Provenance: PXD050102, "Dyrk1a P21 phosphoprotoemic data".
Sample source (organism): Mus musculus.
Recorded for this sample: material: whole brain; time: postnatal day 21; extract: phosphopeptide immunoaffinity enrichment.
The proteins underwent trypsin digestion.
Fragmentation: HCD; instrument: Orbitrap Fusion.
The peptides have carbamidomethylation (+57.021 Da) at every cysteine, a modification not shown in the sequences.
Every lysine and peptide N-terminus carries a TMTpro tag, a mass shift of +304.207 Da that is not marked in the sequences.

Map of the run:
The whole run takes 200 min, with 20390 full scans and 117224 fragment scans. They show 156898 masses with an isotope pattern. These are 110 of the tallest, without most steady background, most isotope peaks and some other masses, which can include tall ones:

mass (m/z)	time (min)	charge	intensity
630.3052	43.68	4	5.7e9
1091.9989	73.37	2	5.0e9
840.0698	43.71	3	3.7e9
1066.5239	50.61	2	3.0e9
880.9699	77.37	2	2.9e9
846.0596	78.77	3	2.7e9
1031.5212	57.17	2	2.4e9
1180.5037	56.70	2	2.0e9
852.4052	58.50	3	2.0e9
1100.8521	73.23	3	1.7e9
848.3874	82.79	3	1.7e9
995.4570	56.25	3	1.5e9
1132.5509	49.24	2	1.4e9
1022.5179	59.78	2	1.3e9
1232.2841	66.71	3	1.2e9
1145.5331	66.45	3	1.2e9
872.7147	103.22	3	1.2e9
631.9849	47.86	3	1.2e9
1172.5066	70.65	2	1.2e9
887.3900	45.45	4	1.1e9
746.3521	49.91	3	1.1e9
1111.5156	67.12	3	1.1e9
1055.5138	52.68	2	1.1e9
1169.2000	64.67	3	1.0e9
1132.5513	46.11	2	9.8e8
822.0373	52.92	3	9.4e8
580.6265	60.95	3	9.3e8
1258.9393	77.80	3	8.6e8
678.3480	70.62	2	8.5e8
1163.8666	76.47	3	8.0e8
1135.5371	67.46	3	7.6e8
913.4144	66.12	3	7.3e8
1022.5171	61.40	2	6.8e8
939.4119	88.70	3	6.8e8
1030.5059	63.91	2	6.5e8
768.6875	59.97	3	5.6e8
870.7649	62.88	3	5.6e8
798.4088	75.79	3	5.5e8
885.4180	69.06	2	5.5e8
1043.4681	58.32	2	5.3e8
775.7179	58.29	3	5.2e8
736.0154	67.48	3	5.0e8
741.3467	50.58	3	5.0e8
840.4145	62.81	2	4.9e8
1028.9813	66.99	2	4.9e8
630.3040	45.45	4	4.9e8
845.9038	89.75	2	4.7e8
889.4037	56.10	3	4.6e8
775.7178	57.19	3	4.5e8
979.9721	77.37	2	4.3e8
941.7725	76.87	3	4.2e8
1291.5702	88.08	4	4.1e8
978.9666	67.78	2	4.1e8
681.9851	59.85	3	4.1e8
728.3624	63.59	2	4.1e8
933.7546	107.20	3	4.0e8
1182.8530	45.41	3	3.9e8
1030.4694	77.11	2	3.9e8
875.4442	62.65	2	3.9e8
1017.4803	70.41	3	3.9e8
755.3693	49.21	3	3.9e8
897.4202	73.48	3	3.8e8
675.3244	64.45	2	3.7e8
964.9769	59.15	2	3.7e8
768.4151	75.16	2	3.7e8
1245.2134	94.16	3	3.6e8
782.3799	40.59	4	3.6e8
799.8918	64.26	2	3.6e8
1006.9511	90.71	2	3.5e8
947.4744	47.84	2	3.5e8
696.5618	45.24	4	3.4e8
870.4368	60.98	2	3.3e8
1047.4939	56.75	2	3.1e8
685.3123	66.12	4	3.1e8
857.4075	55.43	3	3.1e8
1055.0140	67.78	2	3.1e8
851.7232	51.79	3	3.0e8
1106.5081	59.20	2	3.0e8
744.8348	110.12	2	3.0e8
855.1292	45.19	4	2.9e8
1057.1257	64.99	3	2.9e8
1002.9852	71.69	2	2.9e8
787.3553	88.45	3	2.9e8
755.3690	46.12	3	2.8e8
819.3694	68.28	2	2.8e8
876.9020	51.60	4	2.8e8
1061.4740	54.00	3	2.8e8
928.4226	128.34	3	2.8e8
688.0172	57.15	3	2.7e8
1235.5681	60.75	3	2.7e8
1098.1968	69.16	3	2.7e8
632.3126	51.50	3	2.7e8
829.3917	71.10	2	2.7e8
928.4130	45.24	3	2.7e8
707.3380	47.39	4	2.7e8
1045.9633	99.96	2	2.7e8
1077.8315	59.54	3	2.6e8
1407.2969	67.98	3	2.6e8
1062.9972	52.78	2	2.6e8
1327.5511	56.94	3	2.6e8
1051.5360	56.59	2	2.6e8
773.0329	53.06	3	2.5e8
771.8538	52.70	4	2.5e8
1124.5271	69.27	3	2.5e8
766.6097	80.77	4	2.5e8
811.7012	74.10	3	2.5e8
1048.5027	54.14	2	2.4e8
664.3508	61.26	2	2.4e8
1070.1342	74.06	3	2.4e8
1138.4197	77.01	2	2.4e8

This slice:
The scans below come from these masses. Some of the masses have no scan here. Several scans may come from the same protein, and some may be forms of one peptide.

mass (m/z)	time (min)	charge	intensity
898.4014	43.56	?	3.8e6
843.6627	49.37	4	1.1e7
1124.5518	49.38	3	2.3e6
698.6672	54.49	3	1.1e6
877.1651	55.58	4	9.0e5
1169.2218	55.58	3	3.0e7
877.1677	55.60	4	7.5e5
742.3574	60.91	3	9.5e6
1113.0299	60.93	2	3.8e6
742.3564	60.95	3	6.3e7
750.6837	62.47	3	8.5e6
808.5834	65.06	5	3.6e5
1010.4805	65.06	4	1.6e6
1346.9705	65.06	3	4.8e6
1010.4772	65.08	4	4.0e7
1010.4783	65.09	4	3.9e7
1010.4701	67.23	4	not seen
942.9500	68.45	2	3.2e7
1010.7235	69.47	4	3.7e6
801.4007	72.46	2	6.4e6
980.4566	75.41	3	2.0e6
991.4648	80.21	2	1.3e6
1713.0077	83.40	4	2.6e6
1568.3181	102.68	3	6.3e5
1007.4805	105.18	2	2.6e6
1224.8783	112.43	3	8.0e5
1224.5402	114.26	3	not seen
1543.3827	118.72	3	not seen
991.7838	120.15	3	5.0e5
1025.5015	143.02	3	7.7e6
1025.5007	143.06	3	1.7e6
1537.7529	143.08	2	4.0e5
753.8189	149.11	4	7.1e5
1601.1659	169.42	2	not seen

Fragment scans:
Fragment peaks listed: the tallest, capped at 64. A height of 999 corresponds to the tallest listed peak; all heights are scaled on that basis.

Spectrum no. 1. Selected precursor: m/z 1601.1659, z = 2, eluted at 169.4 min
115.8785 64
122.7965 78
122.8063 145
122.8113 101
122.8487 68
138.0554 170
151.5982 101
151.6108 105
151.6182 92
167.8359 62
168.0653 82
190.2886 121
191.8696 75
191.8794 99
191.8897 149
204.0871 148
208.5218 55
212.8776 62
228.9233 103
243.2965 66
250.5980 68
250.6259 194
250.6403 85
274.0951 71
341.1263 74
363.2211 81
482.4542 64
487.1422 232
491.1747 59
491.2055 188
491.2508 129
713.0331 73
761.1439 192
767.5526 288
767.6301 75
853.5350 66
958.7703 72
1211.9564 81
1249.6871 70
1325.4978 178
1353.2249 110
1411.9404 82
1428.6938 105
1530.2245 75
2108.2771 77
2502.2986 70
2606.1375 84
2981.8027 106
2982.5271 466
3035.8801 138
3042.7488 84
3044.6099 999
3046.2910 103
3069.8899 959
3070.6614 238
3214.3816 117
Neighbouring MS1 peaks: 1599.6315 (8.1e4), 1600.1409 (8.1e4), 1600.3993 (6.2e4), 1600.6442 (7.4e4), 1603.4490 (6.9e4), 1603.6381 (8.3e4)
Sequence: no peptide assigned

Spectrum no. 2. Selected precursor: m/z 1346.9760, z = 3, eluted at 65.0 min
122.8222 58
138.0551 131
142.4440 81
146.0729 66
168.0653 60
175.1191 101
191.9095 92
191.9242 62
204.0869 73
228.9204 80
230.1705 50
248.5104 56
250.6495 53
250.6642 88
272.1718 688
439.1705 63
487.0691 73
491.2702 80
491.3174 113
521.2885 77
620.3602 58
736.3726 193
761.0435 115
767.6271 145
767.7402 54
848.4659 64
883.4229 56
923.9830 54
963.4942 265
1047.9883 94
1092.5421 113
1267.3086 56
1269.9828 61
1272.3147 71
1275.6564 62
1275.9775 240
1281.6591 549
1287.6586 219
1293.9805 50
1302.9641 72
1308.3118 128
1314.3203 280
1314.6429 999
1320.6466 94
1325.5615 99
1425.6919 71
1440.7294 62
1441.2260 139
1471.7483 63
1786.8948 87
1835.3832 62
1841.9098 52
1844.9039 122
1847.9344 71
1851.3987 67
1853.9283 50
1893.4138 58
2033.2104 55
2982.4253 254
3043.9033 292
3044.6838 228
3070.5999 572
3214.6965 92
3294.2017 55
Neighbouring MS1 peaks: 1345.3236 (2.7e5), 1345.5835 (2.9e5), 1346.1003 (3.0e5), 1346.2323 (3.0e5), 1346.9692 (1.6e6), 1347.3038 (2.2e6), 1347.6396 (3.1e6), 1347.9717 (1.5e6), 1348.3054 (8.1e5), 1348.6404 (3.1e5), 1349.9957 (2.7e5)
Sequence: SEVVEDEGPRS[Phospho]PVAEEPGGSGSNSSETKLS[Phospho]PR
Estimated confidence: 0.85
Peak assignments: 175.1191 y1; 272.1718 y2; 439.1705 y3; 521.2885 b2; 620.3602 b3; 736.3726 b11-H3PO4^2; 848.4659 b5; 883.4229 b13^2; 923.9830 y16-H3PO4^2; 963.4942 b6; 1047.9883 b16^2; 1092.5421 b7; 1314.3203 prec-H3PO4^3; 1471.7483 b11-H3PO4; 1835.3832 b30-H3PO4^2

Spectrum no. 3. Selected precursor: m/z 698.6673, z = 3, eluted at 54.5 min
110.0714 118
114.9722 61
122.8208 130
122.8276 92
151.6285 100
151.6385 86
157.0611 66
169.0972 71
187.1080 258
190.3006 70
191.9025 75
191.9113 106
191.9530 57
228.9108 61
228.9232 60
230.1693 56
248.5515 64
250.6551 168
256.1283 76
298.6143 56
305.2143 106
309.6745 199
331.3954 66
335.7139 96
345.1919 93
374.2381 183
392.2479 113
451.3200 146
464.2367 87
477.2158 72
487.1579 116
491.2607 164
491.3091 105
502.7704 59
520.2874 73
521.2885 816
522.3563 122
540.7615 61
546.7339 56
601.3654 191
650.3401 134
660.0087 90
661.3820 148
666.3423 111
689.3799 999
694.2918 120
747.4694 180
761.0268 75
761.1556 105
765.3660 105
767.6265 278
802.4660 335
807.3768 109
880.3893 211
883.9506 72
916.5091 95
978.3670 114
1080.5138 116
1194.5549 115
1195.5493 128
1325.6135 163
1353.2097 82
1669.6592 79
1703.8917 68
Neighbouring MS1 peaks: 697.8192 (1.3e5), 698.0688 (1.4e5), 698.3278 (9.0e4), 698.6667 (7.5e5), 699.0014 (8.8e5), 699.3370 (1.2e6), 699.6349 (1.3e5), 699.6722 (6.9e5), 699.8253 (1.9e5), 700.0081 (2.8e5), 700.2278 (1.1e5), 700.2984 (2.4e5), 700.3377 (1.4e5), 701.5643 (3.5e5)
Sequence: SEPALNSLDDTRHS[Phospho]PA
Estimated confidence: 0.95
Peak assignments: 110.0714 Imm-H; 169.0972 y2-H2O; 187.1080 y2; 256.1283 y3-H3PO4; 305.2143 tag ion; 392.2479 b1; 521.2885 b2; 540.7615 y10-H3PO4^2; 650.3401 y6-H3PO4; 661.3820 a4; 689.3799 b4; 765.3660 y7-H3PO4; 802.4660 b5; 880.3893 y8-H3PO4; 916.5091 b6; 978.3670 y8; 1080.5138 y10-H3PO4; 1194.5549 y11-H3PO4; 1195.5493 y11-H3PO4 M+1

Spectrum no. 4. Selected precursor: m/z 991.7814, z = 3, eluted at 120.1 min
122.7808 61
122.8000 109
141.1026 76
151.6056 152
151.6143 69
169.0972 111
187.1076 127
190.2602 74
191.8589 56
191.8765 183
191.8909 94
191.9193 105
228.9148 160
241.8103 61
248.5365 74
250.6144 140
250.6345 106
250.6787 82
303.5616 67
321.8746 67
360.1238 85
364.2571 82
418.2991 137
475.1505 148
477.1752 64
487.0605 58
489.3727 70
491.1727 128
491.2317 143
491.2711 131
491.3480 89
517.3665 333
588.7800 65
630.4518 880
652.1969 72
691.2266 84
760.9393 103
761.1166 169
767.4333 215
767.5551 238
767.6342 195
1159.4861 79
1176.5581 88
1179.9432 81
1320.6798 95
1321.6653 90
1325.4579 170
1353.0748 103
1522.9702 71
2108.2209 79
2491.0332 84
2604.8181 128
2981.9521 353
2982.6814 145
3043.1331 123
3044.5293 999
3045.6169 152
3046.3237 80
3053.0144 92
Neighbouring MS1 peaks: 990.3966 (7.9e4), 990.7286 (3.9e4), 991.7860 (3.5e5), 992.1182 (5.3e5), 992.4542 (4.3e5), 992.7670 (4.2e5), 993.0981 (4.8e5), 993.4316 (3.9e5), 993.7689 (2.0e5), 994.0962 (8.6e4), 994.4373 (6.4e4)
Sequence: LVLPM[Oxidation]DDSEPALNSLDDT[Phospho]RHS[Phospho]PA
Estimated confidence: 0.55
Alternative assignments: LVLPM[Oxidation]DDSEPALNS[Phospho]LDDTRHS[Phospho]PA - 0.25
The fragments leave the site open.
Peak assignments (best match): 169.0972 y2-H2O; 187.1076 y2; 360.1238 internal PM[Oxidation]D; 418.2991 b1; 475.1505 internal PM[Oxidation]DD; 489.3727 a2; 491.1727 y4; 517.3665 b2; 630.4518 b3; 691.2266 internal PM[Oxidation]DDSE; 1320.6798 b9

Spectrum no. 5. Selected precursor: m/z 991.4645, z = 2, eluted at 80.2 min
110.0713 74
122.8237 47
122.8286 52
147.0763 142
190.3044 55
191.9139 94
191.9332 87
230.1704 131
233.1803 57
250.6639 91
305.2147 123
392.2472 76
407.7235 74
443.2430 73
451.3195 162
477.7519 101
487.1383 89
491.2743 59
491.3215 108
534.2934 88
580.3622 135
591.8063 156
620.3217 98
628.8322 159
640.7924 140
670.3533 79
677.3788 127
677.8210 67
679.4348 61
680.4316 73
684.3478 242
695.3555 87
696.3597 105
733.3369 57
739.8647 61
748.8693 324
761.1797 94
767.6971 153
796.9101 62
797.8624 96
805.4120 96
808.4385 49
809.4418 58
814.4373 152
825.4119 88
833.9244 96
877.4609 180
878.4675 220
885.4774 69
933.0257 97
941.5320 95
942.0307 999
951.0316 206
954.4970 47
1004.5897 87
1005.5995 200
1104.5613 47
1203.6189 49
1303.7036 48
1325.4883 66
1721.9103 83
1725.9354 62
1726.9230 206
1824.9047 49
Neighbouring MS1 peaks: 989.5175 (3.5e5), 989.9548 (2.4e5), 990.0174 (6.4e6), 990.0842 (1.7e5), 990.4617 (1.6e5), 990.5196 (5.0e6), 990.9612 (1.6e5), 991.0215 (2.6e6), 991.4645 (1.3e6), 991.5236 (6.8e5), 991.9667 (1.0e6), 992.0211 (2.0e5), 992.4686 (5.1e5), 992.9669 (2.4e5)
Sequence: GLSDHAS[Phospho]LDGQELGAQ
Estimated confidence: 0.99
Peak assignments: 110.0713 Imm-H; 147.0763 y1; 305.2147 tag ion; 534.2934 b8-H3PO4^2; 591.8063 b9-H3PO4^2; 620.3217 b10-H3PO4^2; 640.7924 b9^2; 677.3788 b4; 684.3478 b11-H3PO4^2; 733.3369 b11^2; 748.8693 b12-H3PO4^2; 797.8624 b12^2; 805.4120 b13-H3PO4^2; 814.4373 b5; 833.9244 b14-H3PO4^2; 885.4774 b6; 954.4970 b7-H3PO4

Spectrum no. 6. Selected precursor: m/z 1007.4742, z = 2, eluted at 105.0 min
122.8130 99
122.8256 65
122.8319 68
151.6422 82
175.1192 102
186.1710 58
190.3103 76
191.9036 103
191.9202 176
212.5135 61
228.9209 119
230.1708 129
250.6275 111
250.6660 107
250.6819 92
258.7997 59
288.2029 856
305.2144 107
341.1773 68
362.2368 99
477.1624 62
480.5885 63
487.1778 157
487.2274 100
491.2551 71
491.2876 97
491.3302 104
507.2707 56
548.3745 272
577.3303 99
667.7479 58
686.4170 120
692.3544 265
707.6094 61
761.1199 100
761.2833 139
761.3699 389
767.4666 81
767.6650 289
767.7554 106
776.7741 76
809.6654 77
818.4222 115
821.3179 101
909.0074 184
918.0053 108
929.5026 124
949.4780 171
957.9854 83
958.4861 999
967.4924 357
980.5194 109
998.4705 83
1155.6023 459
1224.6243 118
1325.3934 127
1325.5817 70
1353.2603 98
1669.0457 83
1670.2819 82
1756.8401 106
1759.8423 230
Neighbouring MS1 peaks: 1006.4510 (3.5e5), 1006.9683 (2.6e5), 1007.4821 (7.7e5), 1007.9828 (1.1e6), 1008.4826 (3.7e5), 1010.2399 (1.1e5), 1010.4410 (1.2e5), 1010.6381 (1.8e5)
Sequence: GSQDS[Phospho]PENELGLDLR
Estimated confidence: 0.99
Peak assignments: 175.1192 y1; 288.2029 y2; 305.2144 tag ion; 362.2368 b1; 577.3303 b3; 686.4170 y6; 692.3544 b4; 761.3699 b5-H3PO4; 929.5026 y8; 958.4861 prec-H3PO4^2; 998.4705 prec-H2O^2; 1155.6023 y10; 1224.6243 y11-H3PO4

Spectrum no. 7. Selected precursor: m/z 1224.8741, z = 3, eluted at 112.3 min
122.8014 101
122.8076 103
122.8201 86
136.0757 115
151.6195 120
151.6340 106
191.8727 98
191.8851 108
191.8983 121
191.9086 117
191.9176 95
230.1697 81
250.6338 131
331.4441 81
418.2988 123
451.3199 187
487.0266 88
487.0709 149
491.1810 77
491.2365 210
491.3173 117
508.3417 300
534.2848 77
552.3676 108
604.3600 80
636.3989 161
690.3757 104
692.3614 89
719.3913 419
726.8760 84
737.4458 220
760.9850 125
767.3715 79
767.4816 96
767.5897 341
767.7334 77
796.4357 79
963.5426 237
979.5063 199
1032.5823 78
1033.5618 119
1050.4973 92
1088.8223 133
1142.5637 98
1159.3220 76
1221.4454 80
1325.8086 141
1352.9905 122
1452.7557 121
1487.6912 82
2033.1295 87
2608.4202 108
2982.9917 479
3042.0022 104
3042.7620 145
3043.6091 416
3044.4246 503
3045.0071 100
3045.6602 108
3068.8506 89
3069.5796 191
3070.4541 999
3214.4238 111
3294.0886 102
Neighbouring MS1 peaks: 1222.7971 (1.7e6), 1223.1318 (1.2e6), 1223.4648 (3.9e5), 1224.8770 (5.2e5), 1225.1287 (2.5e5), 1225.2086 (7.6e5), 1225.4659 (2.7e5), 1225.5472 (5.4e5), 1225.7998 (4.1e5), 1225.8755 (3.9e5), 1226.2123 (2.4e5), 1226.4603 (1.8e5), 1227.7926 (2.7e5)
Sequence: LGEDPYYTENGGGQGYSS[Phospho]GPGAS[Phospho]PETQGK picked at isotope +1
Estimated confidence: 0.20
Alternative assignments: LGEDPYYT[Phospho]ENGGGQGYSSGPGAS[Phospho]PETQGK picked at isotope +1 - 0.20; LGEDPYYTENGGGQGYS[Phospho]SGPGAS[Phospho]PETQGK picked at isotope +1 - 0.20; LGEDPYYTENGGGQGY[Phospho]SSGPGAS[Phospho]PETQGK picked at isotope +1 - 0.10
The fragments leave the site open.
Peak assignments (best match): 136.0757 Imm-Y; 418.2988 b1; 451.3199 y1; 491.3173 y2-NH3; 508.3417 y2; 604.3600 b3; 636.3989 y3; 719.3913 b4; 737.4458 y4; 963.5426 y6; 979.5063 b6; 1142.5637 b7

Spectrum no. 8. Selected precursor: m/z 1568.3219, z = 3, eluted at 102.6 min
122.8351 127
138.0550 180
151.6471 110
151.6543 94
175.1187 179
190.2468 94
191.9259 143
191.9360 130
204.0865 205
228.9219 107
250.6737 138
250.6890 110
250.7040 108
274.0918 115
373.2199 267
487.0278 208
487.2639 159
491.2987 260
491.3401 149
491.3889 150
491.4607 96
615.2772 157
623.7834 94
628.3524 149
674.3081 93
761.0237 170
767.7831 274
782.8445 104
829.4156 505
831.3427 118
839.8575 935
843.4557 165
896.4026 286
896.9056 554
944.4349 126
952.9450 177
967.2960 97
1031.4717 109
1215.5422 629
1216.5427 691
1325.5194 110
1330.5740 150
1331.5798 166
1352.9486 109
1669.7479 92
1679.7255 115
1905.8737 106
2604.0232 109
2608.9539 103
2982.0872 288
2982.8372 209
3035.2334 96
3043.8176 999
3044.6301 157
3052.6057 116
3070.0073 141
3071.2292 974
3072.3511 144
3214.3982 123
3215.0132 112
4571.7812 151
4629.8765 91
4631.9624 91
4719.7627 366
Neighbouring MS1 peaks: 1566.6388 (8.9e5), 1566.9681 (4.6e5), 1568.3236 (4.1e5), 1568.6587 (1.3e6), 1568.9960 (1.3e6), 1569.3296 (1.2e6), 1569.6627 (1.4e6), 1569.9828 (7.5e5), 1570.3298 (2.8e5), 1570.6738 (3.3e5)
Sequence: WHCENSQTTDDILVAS[Phospho]AECPSDDEDIDPCEPSSANPTR
Estimated confidence: 0.45
Alternative assignments: WHCENSQTTDDILVASAECPS[Phospho]DDEDIDPCEPSSANPTR - 0.45
The fragments leave the site open.
Peak assignments (best match): 175.1187 y1; 373.2199 y3; 487.2639 y4; 491.2987 b1; 615.2772 b7-NH3^2; 623.7834 b7^2; 628.3524 b2; 674.3081 b8^2; 829.4156 y8; 831.3427 b11-NH3^2; 839.8575 b11^2; 896.4026 b12^2; 896.9056 b12^2 M+1; 944.4349 b13-NH3^2; 952.9450 b13^2; 1031.4717 b5; 1215.5422 y11; 1216.5427 y11 M+1; 1330.5740 y12; 1331.5798 y12 M+1

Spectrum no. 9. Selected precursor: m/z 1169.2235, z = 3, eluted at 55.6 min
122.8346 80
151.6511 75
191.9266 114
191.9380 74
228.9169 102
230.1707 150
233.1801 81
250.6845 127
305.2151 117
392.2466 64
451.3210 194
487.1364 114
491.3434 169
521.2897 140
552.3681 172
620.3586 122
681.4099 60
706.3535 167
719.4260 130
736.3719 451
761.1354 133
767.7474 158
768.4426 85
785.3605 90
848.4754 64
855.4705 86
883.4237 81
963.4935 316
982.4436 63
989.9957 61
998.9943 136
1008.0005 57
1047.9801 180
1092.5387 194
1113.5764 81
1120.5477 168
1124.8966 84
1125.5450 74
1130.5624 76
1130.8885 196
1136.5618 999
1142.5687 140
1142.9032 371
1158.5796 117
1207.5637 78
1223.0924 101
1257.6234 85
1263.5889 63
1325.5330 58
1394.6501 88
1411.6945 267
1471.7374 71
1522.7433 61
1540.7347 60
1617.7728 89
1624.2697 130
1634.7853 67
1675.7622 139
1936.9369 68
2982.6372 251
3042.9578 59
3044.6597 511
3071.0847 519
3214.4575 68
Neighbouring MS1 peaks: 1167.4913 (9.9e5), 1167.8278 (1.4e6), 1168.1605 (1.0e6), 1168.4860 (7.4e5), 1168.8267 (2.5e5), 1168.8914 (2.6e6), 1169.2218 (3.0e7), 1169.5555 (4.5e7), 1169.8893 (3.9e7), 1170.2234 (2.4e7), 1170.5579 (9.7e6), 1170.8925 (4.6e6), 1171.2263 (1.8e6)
Compared with scan 2, the neutral mass is about 533.26 Da lighter. Recurring here: that scan's b2, b3, b5, b6, b7, b13^2 and b16^2.
Sequence: SEVVEDEGPRS[Phospho]PVAEEPGGSGSNSSETK
Estimated confidence: 0.99
Peak assignments: 305.2151 tag ion; 392.2466 b1; 451.3210 y1; 521.2897 b2; 552.3681 y2; 620.3586 b3; 681.4099 y3; 706.3535 y12^2; 719.4260 b4; 736.3719 b11-H3PO4^2; 768.4426 y4; 785.3605 b11^2; 848.4754 b5; 855.4705 y5; 883.4237 b13^2; 963.4935 b6; 998.9943 b16-H3PO4^2; 1047.9801 b16^2; 1092.5387 b7; 1113.5764 y8; 1136.5618 prec-H3PO4^3; 1158.5796 y21-H3PO4^2; 1207.5637 y21^2; 1223.0924 y22-H3PO4^2; 1257.6234 y10; 1411.6945 y12; 1471.7374 b11-H3PO4; 1522.7433 y13-H2O; 1540.7347 y13; 1936.9369 y17

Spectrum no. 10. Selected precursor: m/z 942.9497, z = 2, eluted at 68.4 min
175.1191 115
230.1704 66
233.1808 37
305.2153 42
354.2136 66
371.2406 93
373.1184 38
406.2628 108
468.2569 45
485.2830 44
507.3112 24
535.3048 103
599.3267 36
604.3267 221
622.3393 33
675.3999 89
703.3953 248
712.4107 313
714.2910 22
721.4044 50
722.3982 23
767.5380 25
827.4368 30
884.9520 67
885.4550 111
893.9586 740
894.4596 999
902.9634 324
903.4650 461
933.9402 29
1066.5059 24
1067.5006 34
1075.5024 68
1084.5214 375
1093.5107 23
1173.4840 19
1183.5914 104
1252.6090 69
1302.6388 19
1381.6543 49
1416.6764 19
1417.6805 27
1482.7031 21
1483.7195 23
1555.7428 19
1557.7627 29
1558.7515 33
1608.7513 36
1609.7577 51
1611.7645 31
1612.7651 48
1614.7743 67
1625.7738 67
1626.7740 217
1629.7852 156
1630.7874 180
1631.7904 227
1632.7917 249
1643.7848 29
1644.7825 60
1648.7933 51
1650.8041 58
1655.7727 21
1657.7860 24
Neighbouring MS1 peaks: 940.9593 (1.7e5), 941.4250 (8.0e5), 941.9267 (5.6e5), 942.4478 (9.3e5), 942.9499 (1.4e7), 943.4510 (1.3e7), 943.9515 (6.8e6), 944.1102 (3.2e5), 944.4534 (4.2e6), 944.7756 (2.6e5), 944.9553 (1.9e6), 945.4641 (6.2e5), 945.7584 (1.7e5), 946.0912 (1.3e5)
Sequence: TES[Phospho]VPCDINNPVR
Estimated confidence: 0.99
Peak assignments: 175.1191 y1; 305.2153 tag ion; 354.2136 y3-NH3; 371.2406 y3; 373.1184 internal PCD; 406.2628 b1; 468.2569 y4-NH3; 485.2830 y4; 507.3112 a2; 535.3048 b2; 599.3267 y5; 604.3267 b3-H3PO4; 703.3953 b4-H3PO4; 712.4107 y6; 714.2910 internal PCDINN; 827.4368 y7; 893.9586 prec-H3PO4^2; 894.4596 prec-H3PO4^2 M+1; 933.9402 prec-H2O^2; 1066.5059 y9-H2O; 1067.5006 y9-NH3; 1075.5024 b7-H3PO4; 1084.5214 y9; 1173.4840 b7; 1183.5914 y10; 1252.6090 y11-H3PO4; 1302.6388 b9-H3PO4; 1381.6543 y12-H3PO4; 1416.6764 b10-H3PO4; 1417.6805 b10-H3PO4 M+1

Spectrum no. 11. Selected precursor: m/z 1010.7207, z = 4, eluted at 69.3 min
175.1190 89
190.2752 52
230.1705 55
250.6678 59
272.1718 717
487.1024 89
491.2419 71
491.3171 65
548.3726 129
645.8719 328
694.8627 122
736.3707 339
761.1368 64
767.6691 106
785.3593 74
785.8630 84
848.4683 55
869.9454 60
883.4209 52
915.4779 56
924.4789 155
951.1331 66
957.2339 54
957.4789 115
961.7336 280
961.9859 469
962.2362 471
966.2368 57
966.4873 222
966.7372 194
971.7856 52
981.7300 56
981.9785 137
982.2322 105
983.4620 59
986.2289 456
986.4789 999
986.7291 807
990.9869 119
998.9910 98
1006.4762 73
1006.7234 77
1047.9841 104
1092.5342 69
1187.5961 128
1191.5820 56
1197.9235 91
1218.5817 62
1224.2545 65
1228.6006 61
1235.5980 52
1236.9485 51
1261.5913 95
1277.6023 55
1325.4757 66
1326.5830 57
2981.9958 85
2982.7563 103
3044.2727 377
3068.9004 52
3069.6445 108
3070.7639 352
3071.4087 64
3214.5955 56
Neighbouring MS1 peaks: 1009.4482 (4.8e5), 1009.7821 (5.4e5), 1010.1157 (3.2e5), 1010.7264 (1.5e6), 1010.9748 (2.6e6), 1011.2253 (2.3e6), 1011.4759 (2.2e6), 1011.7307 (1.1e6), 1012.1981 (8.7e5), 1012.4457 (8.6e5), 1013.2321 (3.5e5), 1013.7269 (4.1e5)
Compared with scan 2, the neutral mass is about 0.95 Da heavier. Recurring here: scan 2's b5, b7, b13^2, b16^2, y1 and y2.
Sequence: SEVVEDEGPRS[Phospho]PVAEEPGGSGSN[Deamidated]S[Phospho]SETKLSPR
Estimated confidence: 0.80
Alternative assignments: SEVVEDEGPRS[Phospho]PVAEEPGGSGSNSSETKLS[Phospho]PR picked at isotope +1 - 0.10
Peak assignments (best match): 175.1190 y1; 272.1718 y2; 645.8719 y9-H3PO4^2; 694.8627 y9^2; 736.3707 b11-H3PO4^2; 785.3593 b11^2; 785.8630 b11^2 M+1; 848.4683 b5; 869.9454 b14-H3PO4^2; 883.4209 b13^2; 924.4789 y16-H3PO4^2; 983.4620 b15^2; 986.2289 prec-H3PO4^4; 986.4789 prec-H3PO4^4 M+1; 986.7291 prec-H3PO4^4 M+2; 998.9910 b16-H3PO4^2; 1047.9841 b16^2; 1092.5342 b7; 1228.6006 b9-H2O; 1277.6023 b23-H3PO4^2; 1326.5830 b23^2

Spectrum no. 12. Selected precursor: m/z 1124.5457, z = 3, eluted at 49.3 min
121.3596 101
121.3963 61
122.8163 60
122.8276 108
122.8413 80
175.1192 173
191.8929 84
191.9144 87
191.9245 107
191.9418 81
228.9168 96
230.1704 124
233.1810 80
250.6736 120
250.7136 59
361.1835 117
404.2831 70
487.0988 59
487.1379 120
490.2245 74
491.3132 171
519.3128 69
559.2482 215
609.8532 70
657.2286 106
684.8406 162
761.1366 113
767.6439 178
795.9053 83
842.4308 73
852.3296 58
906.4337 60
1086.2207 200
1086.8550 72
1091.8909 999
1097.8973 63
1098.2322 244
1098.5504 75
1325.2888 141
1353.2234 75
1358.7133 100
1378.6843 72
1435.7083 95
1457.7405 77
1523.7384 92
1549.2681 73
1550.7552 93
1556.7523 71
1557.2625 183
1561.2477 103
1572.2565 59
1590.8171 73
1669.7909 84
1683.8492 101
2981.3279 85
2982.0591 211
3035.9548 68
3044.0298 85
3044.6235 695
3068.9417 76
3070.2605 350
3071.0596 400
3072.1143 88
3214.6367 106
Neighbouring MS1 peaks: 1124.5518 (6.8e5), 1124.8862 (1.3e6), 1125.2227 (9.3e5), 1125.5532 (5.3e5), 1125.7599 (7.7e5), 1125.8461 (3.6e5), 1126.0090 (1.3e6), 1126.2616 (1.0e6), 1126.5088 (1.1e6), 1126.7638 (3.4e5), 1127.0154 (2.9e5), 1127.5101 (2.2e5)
Sequence: VDEEEEKTDAQEGKVDS[Phospho]EGER
Estimated confidence: 0.90
Peak assignments: 175.1192 y1; 361.1835 y3; 404.2831 b1; 490.2245 y4; 491.3132 a2; 519.3128 b2; 559.2482 y5-H3PO4; 657.2286 y5; 795.9053 y12-H3PO4^2; 842.4308 b9^2; 906.4337 b5; 1091.8909 prec-H3PO4^3; 1435.7083 y20-H3PO4^2; 1590.8171 y12-H3PO4; 1683.8492 b9

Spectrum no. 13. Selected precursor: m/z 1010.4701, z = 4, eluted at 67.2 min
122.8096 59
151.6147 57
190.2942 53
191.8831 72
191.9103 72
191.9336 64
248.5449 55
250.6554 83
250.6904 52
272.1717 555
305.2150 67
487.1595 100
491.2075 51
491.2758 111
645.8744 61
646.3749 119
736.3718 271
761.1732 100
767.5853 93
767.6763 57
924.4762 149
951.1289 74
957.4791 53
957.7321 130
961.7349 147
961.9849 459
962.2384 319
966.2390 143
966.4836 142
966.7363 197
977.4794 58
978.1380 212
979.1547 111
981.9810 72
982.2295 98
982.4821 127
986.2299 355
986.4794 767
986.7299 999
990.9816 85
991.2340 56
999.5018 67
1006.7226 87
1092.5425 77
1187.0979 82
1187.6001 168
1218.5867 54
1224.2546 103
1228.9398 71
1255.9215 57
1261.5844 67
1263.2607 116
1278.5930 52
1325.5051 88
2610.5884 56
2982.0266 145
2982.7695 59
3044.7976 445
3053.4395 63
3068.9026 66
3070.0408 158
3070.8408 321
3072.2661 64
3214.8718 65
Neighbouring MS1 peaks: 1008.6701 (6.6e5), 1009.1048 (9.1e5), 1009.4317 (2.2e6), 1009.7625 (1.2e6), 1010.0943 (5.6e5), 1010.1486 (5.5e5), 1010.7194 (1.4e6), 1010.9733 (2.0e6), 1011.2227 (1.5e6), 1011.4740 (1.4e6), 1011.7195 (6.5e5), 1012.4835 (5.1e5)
Sequence: SEVVEDEGPRS[Phospho]PVAEEPGGSGSNSSETKLS[Phospho]PR
Estimated confidence: 0.50
Peak assignments: 272.1717 y2; 305.2150 tag ion; 645.8744 y9-H3PO4^2; 736.3718 b11-H3PO4^2; 1092.5425 b7

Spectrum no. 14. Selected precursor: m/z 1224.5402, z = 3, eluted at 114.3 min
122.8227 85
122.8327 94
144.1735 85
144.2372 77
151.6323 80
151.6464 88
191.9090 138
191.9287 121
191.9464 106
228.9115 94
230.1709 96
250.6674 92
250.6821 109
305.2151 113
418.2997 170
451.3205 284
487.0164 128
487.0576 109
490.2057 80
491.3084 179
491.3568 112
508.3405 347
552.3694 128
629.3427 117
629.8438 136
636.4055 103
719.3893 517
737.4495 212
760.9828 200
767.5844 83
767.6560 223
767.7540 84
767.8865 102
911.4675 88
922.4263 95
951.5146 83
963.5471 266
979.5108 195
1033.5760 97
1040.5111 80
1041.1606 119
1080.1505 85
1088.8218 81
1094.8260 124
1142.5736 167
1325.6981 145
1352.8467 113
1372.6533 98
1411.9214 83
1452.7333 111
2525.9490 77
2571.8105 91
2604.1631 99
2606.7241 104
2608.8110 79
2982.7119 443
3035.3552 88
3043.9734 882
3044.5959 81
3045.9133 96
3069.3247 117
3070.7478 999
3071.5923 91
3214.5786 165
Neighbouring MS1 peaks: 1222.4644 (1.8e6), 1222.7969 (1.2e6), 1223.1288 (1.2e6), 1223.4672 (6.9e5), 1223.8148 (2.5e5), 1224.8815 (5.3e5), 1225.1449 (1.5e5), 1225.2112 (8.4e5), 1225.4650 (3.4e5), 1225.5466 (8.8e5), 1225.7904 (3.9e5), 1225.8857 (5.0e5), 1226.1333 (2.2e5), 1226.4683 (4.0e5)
Sequence: LGEDPYYTENGGGQGYSS[Phospho]GPGAS[Phospho]PETQGK
Estimated confidence: 0.35
Alternative assignments: LGEDPYYTENGGGQGYS[Phospho]SGPGAS[Phospho]PETQGK - 0.30; LGEDPYYTENGGGQGY[Phospho]SSGPGAS[Phospho]PETQGK - 0.15
The fragments leave the site open.
Peak assignments (best match): 305.2151 tag ion; 418.2997 b1; 451.3205 y1; 508.3405 y2; 629.3427 y10-H3PO4^2; 629.8438 y10-H3PO4^2 M+1; 636.4055 y3; 719.3893 b4; 737.4495 y4; 951.5146 a6; 963.5471 y6; 979.5108 b6; 1142.5736 b7; 1372.6533 b9

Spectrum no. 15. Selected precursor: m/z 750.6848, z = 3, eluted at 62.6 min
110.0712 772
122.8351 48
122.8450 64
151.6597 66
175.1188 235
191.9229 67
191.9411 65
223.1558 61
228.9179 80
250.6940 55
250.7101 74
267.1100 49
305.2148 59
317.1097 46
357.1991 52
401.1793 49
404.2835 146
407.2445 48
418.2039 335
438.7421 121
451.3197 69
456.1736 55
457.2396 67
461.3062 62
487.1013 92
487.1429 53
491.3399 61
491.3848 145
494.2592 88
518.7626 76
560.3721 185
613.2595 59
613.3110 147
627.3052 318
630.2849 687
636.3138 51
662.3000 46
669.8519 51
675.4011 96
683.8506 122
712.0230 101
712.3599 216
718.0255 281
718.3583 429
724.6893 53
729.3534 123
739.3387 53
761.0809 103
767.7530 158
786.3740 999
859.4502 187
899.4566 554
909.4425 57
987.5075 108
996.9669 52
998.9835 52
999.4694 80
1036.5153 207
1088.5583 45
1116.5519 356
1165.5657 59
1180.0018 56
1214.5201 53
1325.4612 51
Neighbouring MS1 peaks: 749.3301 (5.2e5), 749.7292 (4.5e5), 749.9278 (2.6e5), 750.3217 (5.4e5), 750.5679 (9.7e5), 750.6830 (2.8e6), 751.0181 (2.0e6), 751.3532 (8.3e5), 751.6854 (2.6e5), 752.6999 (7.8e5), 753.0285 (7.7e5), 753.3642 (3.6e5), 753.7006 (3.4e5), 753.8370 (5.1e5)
Sequence: VGVDS[Phospho]DQEHLGVPDNER
Estimated confidence: 0.99
Peak assignments: 110.0712 Imm-H; 175.1188 y1; 267.1100 internal EH; 305.2148 tag ion; 401.1793 y3-NH3; 404.2835 b1; 418.2039 y3; 456.1736 internal PDNE; 461.3062 b2; 518.7626 y9^2; 560.3721 b3; 613.2595 y5-NH3; 627.3052 b9-H3PO4^2; 630.2849 y5; 675.4011 b4; 683.8506 b10-H3PO4^2; 712.3599 b11-H3PO4^2; 718.0255 prec-H3PO4^3; 718.3583 prec-H3PO4^3 M+1; 729.3534 y6; 739.3387 y13-H3PO4^2; 786.3740 y7; 859.4502 b6-H3PO4; 899.4566 y8; 987.5075 b7-H3PO4; 1036.5153 y9; 1116.5519 b8-H3PO4; 1165.5657 y10; 1214.5201 b8

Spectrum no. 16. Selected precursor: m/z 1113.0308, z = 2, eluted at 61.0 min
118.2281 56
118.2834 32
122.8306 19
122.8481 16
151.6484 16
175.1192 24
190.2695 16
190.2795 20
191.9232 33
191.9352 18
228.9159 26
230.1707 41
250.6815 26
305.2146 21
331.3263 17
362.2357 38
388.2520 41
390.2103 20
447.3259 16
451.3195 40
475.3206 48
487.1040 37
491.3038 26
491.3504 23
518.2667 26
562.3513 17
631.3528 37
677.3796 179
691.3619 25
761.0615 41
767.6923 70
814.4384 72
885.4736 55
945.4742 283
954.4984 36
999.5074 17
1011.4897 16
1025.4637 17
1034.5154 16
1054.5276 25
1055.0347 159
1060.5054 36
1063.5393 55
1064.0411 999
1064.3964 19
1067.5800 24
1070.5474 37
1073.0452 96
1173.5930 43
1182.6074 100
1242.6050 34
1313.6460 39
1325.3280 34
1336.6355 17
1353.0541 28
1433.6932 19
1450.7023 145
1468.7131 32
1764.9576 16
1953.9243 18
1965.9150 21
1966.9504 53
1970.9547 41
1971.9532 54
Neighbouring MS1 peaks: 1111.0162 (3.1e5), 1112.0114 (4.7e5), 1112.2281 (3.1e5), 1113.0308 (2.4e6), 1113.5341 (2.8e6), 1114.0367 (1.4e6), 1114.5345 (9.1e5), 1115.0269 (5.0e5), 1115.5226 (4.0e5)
Against scan 5, this peptide measures about 243.13 Da heavier. Shared peaks include that scan's b4, b5 and b6. Moved by the same mass: scan 5's y1 to 390.2103 (y3 here).
Sequence: GLSDHAS[Phospho]LDGQELGAQSR
Estimated confidence: 0.99
Peak assignments: 175.1192 y1; 305.2146 tag ion; 362.2357 b1; 390.2103 y3; 447.3259 a2; 475.3206 b2; 518.2667 y5; 562.3513 b3; 631.3528 y6; 677.3796 b4; 814.4384 b5; 885.4736 b6; 945.4742 y9; 954.4984 b7-H3PO4; 1060.5054 y10; 1064.0411 prec-H3PO4^2; 1067.5800 b8-H3PO4; 1173.5930 y11; 1182.6074 b9-H3PO4; 1242.6050 y12-H3PO4; 1313.6460 y13-H3PO4; 1450.7023 y14-H3PO4

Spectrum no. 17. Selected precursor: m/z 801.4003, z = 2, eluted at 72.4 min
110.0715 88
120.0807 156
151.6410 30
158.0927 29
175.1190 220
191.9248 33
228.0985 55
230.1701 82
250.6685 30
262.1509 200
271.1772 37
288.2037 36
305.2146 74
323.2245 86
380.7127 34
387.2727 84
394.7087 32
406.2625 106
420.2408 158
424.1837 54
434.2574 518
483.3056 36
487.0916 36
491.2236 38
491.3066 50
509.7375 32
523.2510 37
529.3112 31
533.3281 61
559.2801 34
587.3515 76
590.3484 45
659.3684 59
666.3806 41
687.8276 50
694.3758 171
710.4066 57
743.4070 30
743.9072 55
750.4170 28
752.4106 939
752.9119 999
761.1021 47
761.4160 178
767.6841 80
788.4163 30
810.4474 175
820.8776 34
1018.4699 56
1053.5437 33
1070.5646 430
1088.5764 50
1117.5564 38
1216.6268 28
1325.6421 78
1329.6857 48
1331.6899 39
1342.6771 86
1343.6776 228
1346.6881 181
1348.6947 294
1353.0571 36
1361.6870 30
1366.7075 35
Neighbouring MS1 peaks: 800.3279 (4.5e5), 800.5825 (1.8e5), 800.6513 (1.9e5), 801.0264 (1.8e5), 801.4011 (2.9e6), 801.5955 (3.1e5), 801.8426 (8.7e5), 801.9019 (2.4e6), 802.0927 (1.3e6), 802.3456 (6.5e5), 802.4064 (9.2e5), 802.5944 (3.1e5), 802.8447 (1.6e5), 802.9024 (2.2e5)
Sequence: EPYPGS[Phospho]AEVIR
Estimated confidence: 0.99
Peak assignments: 158.0927 y1-NH3; 175.1190 y1; 271.1772 y2-NH3; 288.2037 y2; 305.2146 tag ion; 387.2727 y3; 406.2625 a1; 434.2574 b1; 587.3515 y5; 666.3806 a3; 694.3758 b3; 752.4106 prec-H3PO4^2; 752.9119 prec-H3PO4^2 M+1; 810.4474 y8-H3PO4; 1070.5646 y10-H3PO4; 1117.5564 b8-H3PO4; 1216.6268 b9-H3PO4

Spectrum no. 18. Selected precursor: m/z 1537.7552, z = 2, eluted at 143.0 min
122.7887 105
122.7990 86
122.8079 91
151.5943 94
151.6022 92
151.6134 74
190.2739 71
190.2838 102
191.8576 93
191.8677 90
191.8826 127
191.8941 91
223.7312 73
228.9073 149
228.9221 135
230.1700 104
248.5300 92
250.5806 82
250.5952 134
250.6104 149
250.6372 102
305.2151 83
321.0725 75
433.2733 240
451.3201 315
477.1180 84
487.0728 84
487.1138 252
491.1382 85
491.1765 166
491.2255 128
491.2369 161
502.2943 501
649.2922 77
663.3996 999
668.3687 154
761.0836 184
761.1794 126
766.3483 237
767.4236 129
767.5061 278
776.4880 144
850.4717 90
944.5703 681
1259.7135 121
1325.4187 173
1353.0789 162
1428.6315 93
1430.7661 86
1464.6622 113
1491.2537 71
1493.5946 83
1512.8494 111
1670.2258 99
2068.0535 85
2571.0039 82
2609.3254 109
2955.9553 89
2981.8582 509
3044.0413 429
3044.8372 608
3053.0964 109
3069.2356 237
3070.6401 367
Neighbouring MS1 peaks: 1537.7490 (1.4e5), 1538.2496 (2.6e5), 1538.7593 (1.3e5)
Sequence: QS[Phospho]PS[Phospho]PTLEEEPGVLSDPALPDK
Estimated confidence: 0.85
Alternative assignments: QS[Phospho]PSPT[Phospho]LEEEPGVLSDPALPDK - 0.05
The fragments leave the site open.
Peak assignments (best match): 305.2151 tag ion; 433.2733 b1; 451.3201 y1; 502.2943 b2-H3PO4; 663.3996 y3; 766.3483 b4-H3PO4; 776.4880 y4; 944.5703 y6; 1259.7135 y9; 1464.6622 b10-H3PO4; 1512.8494 y12

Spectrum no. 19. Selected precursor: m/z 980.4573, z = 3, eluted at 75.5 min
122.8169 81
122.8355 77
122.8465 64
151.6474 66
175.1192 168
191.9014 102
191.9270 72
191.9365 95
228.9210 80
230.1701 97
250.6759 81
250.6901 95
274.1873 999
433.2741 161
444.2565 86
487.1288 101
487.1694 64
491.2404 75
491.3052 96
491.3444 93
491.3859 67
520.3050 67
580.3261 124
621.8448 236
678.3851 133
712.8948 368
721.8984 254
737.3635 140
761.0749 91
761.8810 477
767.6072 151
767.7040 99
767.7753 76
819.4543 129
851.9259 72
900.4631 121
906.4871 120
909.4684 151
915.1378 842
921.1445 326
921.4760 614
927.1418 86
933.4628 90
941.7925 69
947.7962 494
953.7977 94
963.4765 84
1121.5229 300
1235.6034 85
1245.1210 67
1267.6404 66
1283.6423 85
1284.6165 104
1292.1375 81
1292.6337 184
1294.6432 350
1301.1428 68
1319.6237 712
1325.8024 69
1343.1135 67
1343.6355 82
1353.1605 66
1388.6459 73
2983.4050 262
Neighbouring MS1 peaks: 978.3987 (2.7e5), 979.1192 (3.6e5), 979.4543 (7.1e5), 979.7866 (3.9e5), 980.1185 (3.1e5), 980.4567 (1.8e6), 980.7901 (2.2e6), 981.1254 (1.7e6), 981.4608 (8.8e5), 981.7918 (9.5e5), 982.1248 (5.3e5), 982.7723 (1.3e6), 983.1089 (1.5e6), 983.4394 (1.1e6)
Sequence: QSLGESPRT[Phospho]LS[Phospho]PTPSAEGYQDVR
Estimated confidence: 0.95
Peak assignments: 175.1192 y1; 274.1873 y2; 433.2741 b1; 520.3050 b2; 580.3261 b8^2; 621.8448 b9-H3PO4^2; 678.3851 b10-H3PO4^2; 737.3635 y6; 761.8810 b11-H3PO4^2; 819.4543 b5; 906.4871 b6; 909.4684 b14-H3PO4^2; 947.7962 prec-H3PO4^3; 1121.5229 y10; 1319.6237 y12; 1388.6459 y13-H3PO4

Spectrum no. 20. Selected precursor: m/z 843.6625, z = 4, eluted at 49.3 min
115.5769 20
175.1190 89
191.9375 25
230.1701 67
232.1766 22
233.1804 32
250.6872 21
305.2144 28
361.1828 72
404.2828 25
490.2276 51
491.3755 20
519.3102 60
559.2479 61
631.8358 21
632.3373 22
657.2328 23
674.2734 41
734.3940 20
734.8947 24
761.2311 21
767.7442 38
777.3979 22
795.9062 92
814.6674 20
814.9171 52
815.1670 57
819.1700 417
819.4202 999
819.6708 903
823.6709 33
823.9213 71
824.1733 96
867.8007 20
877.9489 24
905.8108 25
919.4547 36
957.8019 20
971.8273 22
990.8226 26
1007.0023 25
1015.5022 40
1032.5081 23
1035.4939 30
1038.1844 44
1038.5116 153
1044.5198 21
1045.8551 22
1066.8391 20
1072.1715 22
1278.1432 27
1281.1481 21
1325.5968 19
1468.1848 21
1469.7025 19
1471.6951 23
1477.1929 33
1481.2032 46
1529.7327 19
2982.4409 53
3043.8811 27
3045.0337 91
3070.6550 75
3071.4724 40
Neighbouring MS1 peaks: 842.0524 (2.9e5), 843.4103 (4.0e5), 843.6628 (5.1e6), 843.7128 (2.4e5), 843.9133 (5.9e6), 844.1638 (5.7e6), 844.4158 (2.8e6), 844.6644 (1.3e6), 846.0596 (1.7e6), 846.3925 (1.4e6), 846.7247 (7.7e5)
Same neutral mass as scan 12, in a different charge state and at about the same time. Shared peaks include scan 12's b1, b2, y1, y3, y4 and y5.
Sequence: VDEEEEKTDAQEGKVDS[Phospho]EGER
Estimated confidence: 0.99
Peak assignments: 175.1190 y1; 305.2144 tag ion; 361.1828 y3; 404.2828 b1; 490.2276 y4; 519.3102 b2; 559.2479 y5-H3PO4; 631.8358 y9-H3PO4^2; 632.3373 y9-H3PO4^2 M+1; 657.2328 y5; 674.2734 y6-H3PO4; 734.3940 b7^2; 734.8947 b7^2 M+1; 777.3979 b4; 795.9062 y12-H3PO4^2; 819.1700 prec-H3PO4^4; 819.4202 prec-H3PO4^4 M+1; 819.6708 prec-H3PO4^4 M+2; 877.9489 b10^2; 905.8108 b16^3; 1035.4939 b6

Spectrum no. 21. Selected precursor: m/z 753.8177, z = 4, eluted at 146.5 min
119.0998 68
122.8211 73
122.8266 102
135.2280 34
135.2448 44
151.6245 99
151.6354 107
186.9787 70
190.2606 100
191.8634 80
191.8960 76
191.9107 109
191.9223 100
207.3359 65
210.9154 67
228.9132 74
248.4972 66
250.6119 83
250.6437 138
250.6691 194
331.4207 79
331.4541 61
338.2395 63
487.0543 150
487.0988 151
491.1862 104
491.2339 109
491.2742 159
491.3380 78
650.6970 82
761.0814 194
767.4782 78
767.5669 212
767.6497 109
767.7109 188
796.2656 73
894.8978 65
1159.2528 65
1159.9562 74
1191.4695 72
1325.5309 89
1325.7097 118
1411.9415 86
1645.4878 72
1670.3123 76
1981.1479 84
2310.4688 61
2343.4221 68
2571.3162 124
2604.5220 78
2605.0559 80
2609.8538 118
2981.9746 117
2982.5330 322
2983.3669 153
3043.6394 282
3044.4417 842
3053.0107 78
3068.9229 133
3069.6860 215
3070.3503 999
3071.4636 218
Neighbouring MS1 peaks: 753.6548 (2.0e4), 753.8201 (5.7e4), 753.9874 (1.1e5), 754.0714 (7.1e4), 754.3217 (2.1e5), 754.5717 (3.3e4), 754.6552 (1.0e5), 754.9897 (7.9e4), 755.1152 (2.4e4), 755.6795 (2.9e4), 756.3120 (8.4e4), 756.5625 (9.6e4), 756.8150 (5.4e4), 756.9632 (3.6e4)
Sequence: no reliable match

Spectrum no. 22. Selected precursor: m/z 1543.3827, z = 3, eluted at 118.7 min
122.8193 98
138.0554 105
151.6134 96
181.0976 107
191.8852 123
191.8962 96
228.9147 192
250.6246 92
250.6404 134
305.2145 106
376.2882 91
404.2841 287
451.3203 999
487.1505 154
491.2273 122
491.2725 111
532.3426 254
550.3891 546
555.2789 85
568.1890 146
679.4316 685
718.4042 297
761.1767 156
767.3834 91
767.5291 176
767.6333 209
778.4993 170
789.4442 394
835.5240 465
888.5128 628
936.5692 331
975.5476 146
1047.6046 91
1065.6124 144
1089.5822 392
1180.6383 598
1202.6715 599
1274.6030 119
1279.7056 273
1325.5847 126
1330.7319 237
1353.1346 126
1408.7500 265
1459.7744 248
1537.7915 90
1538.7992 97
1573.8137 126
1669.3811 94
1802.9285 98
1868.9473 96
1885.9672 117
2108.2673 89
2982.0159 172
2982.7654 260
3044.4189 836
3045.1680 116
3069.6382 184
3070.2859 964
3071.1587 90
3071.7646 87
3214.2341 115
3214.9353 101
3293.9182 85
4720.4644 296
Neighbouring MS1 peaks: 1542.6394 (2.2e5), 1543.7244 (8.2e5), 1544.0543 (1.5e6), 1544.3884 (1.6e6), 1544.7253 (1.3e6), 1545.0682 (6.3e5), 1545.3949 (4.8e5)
Sequence: DCLCQLCAQPMSSS[Phospho]PKEASCSSNCAGCGRDIK picked at isotope +1
Estimated confidence: 0.20
Alternative assignments: DCLCQLCAQPMS[Phospho]SSPKEASCSSNCAGCGRDIK picked at isotope +1 - 0.10; DCLCQLCAQPMSSSPKEAS[Phospho]CSSNCAGCGRDIK picked at isotope +1 - 0.10; DCLCQLCAQPMSS[Phospho]SPKEASCSSNCAGCGRDIK picked at isotope +1 - 0.05
The fragments leave the site open.
Peak assignments (best match): 305.2145 tag ion; 451.3203 y1; 679.4316 y3; 835.5240 y4; 1180.6383 y8; 1325.5847 b8

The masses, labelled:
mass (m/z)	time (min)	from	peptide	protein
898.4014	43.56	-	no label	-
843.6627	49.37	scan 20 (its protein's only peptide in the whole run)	VDEEEEKTDAQEGKVDS[Phospho]EGER	R3hcc1 (rests on one peptide)
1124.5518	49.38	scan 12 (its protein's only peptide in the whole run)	VDEEEEKTDAQEGKVDS[Phospho]EGER	R3hcc1 (rests on one peptide)
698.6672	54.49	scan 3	SEPALNSLDDTRHS[Phospho]PA	Slc9a6
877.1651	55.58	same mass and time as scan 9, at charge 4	SEVVEDEGPRS[Phospho]PVAEEPGGSGSNSSETK	Sh3bp5l
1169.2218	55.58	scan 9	SEVVEDEGPRS[Phospho]PVAEEPGGSGSNSSETK	Sh3bp5l
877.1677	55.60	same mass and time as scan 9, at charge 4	SEVVEDEGPRS[Phospho]PVAEEPGGSGSNSSETK	Sh3bp5l
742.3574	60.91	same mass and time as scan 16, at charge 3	GLSDHAS[Phospho]LDGQELGAQSR	Sh3bp5l
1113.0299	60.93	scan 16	GLSDHAS[Phospho]LDGQELGAQSR	Sh3bp5l
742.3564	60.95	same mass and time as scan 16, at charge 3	GLSDHAS[Phospho]LDGQELGAQSR	Sh3bp5l
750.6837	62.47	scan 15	VGVDS[Phospho]DQEHLGVPDNER	Slc9a6
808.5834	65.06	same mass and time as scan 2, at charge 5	SEVVEDEGPRS[Phospho]PVAEEPGGSGSNSSETKLS[Phospho]PR	Sh3bp5l
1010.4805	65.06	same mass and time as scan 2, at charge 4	SEVVEDEGPRS[Phospho]PVAEEPGGSGSNSSETKLS[Phospho]PR	Sh3bp5l
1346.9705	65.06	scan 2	SEVVEDEGPRS[Phospho]PVAEEPGGSGSNSSETKLS[Phospho]PR	Sh3bp5l
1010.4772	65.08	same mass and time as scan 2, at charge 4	SEVVEDEGPRS[Phospho]PVAEEPGGSGSNSSETKLS[Phospho]PR	Sh3bp5l
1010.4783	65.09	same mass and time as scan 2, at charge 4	SEVVEDEGPRS[Phospho]PVAEEPGGSGSNSSETKLS[Phospho]PR	Sh3bp5l
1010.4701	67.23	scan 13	SEVVEDEGPRS[Phospho]PVAEEPGGSGSNSSETKLS[Phospho]PR (only a guess)	Sh3bp5l, if the peptide is right
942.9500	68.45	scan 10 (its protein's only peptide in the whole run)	TES[Phospho]VPCDINNPVR	Ksr2 (rests on one peptide)
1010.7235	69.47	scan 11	SEVVEDEGPRS[Phospho]PVAEEPGGSGSN[Deamidated]S[Phospho]SETKLSPR (modification uncertain)	Sh3bp5l
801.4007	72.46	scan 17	EPYPGS[Phospho]AEVIR	Nrxn1
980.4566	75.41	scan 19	QSLGESPRT[Phospho]LS[Phospho]PTPSAEGYQDVR	Ablim1
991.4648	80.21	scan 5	GLSDHAS[Phospho]LDGQELGAQ	Sh3bp5l
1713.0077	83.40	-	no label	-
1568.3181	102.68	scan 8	WHCENSQTTDDILVAS[Phospho]AECPSDDEDIDPCEPSSANPTR (site uncertain)	a variant or close relative of Nrxn1
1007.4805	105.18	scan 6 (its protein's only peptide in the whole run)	GSQDS[Phospho]PENELGLDLR	Vill (rests on one peptide)
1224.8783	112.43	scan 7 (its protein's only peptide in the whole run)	LGEDPYYTENGGGQGYSS[Phospho]GPGAS[Phospho]PETQGK picked at isotope +1 (only a guess)	Cd34, if the peptide is right (rests on one peptide)
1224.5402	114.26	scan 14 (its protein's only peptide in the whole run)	LGEDPYYTENGGGQGYSS[Phospho]GPGAS[Phospho]PETQGK (site uncertain)	Cd34 (rests on one peptide)
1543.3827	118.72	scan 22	DCLCQLCAQPMSSS[Phospho]PKEASCSSNCAGCGRDIK picked at isotope +1 (only a guess)	Ablim1, if the peptide is right
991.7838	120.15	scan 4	LVLPM[Oxidation]DDSEPALNSLDDT[Phospho]RHS[Phospho]PA (uncertain)	Slc9a6, if the peptide is right
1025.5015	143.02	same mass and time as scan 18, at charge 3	QS[Phospho]PS[Phospho]PTLEEEPGVLSDPALPDK (site uncertain)	Pde4a
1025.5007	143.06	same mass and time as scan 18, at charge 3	QS[Phospho]PS[Phospho]PTLEEEPGVLSDPALPDK (site uncertain)	Pde4a
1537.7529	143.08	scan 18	QS[Phospho]PS[Phospho]PTLEEEPGVLSDPALPDK (site uncertain)	Pde4a
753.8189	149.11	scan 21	no label	-
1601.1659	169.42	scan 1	no label	-

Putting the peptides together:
- Scans 2, 5, 9, 11 and 16: 4 peptides of SH3 domain-binding protein 5-like (Sh3bp5l, Q99LH9). These scans cover residues 20-51 and 355-372 of its 392 residues. Scan 13 may belong here too.
- Scans 3 and 15: 2 peptides of Sodium/hydrogen exchanger 6 (Slc9a6, A1L3P4). These scans cover residues 541-557 and 687-702 of its 702 residues. Scan 4 may belong here too.
- Scans 8 and 17: 2 peptides of Neurexin-1 (Nrxn1, Q9CS84) or of its close relatives.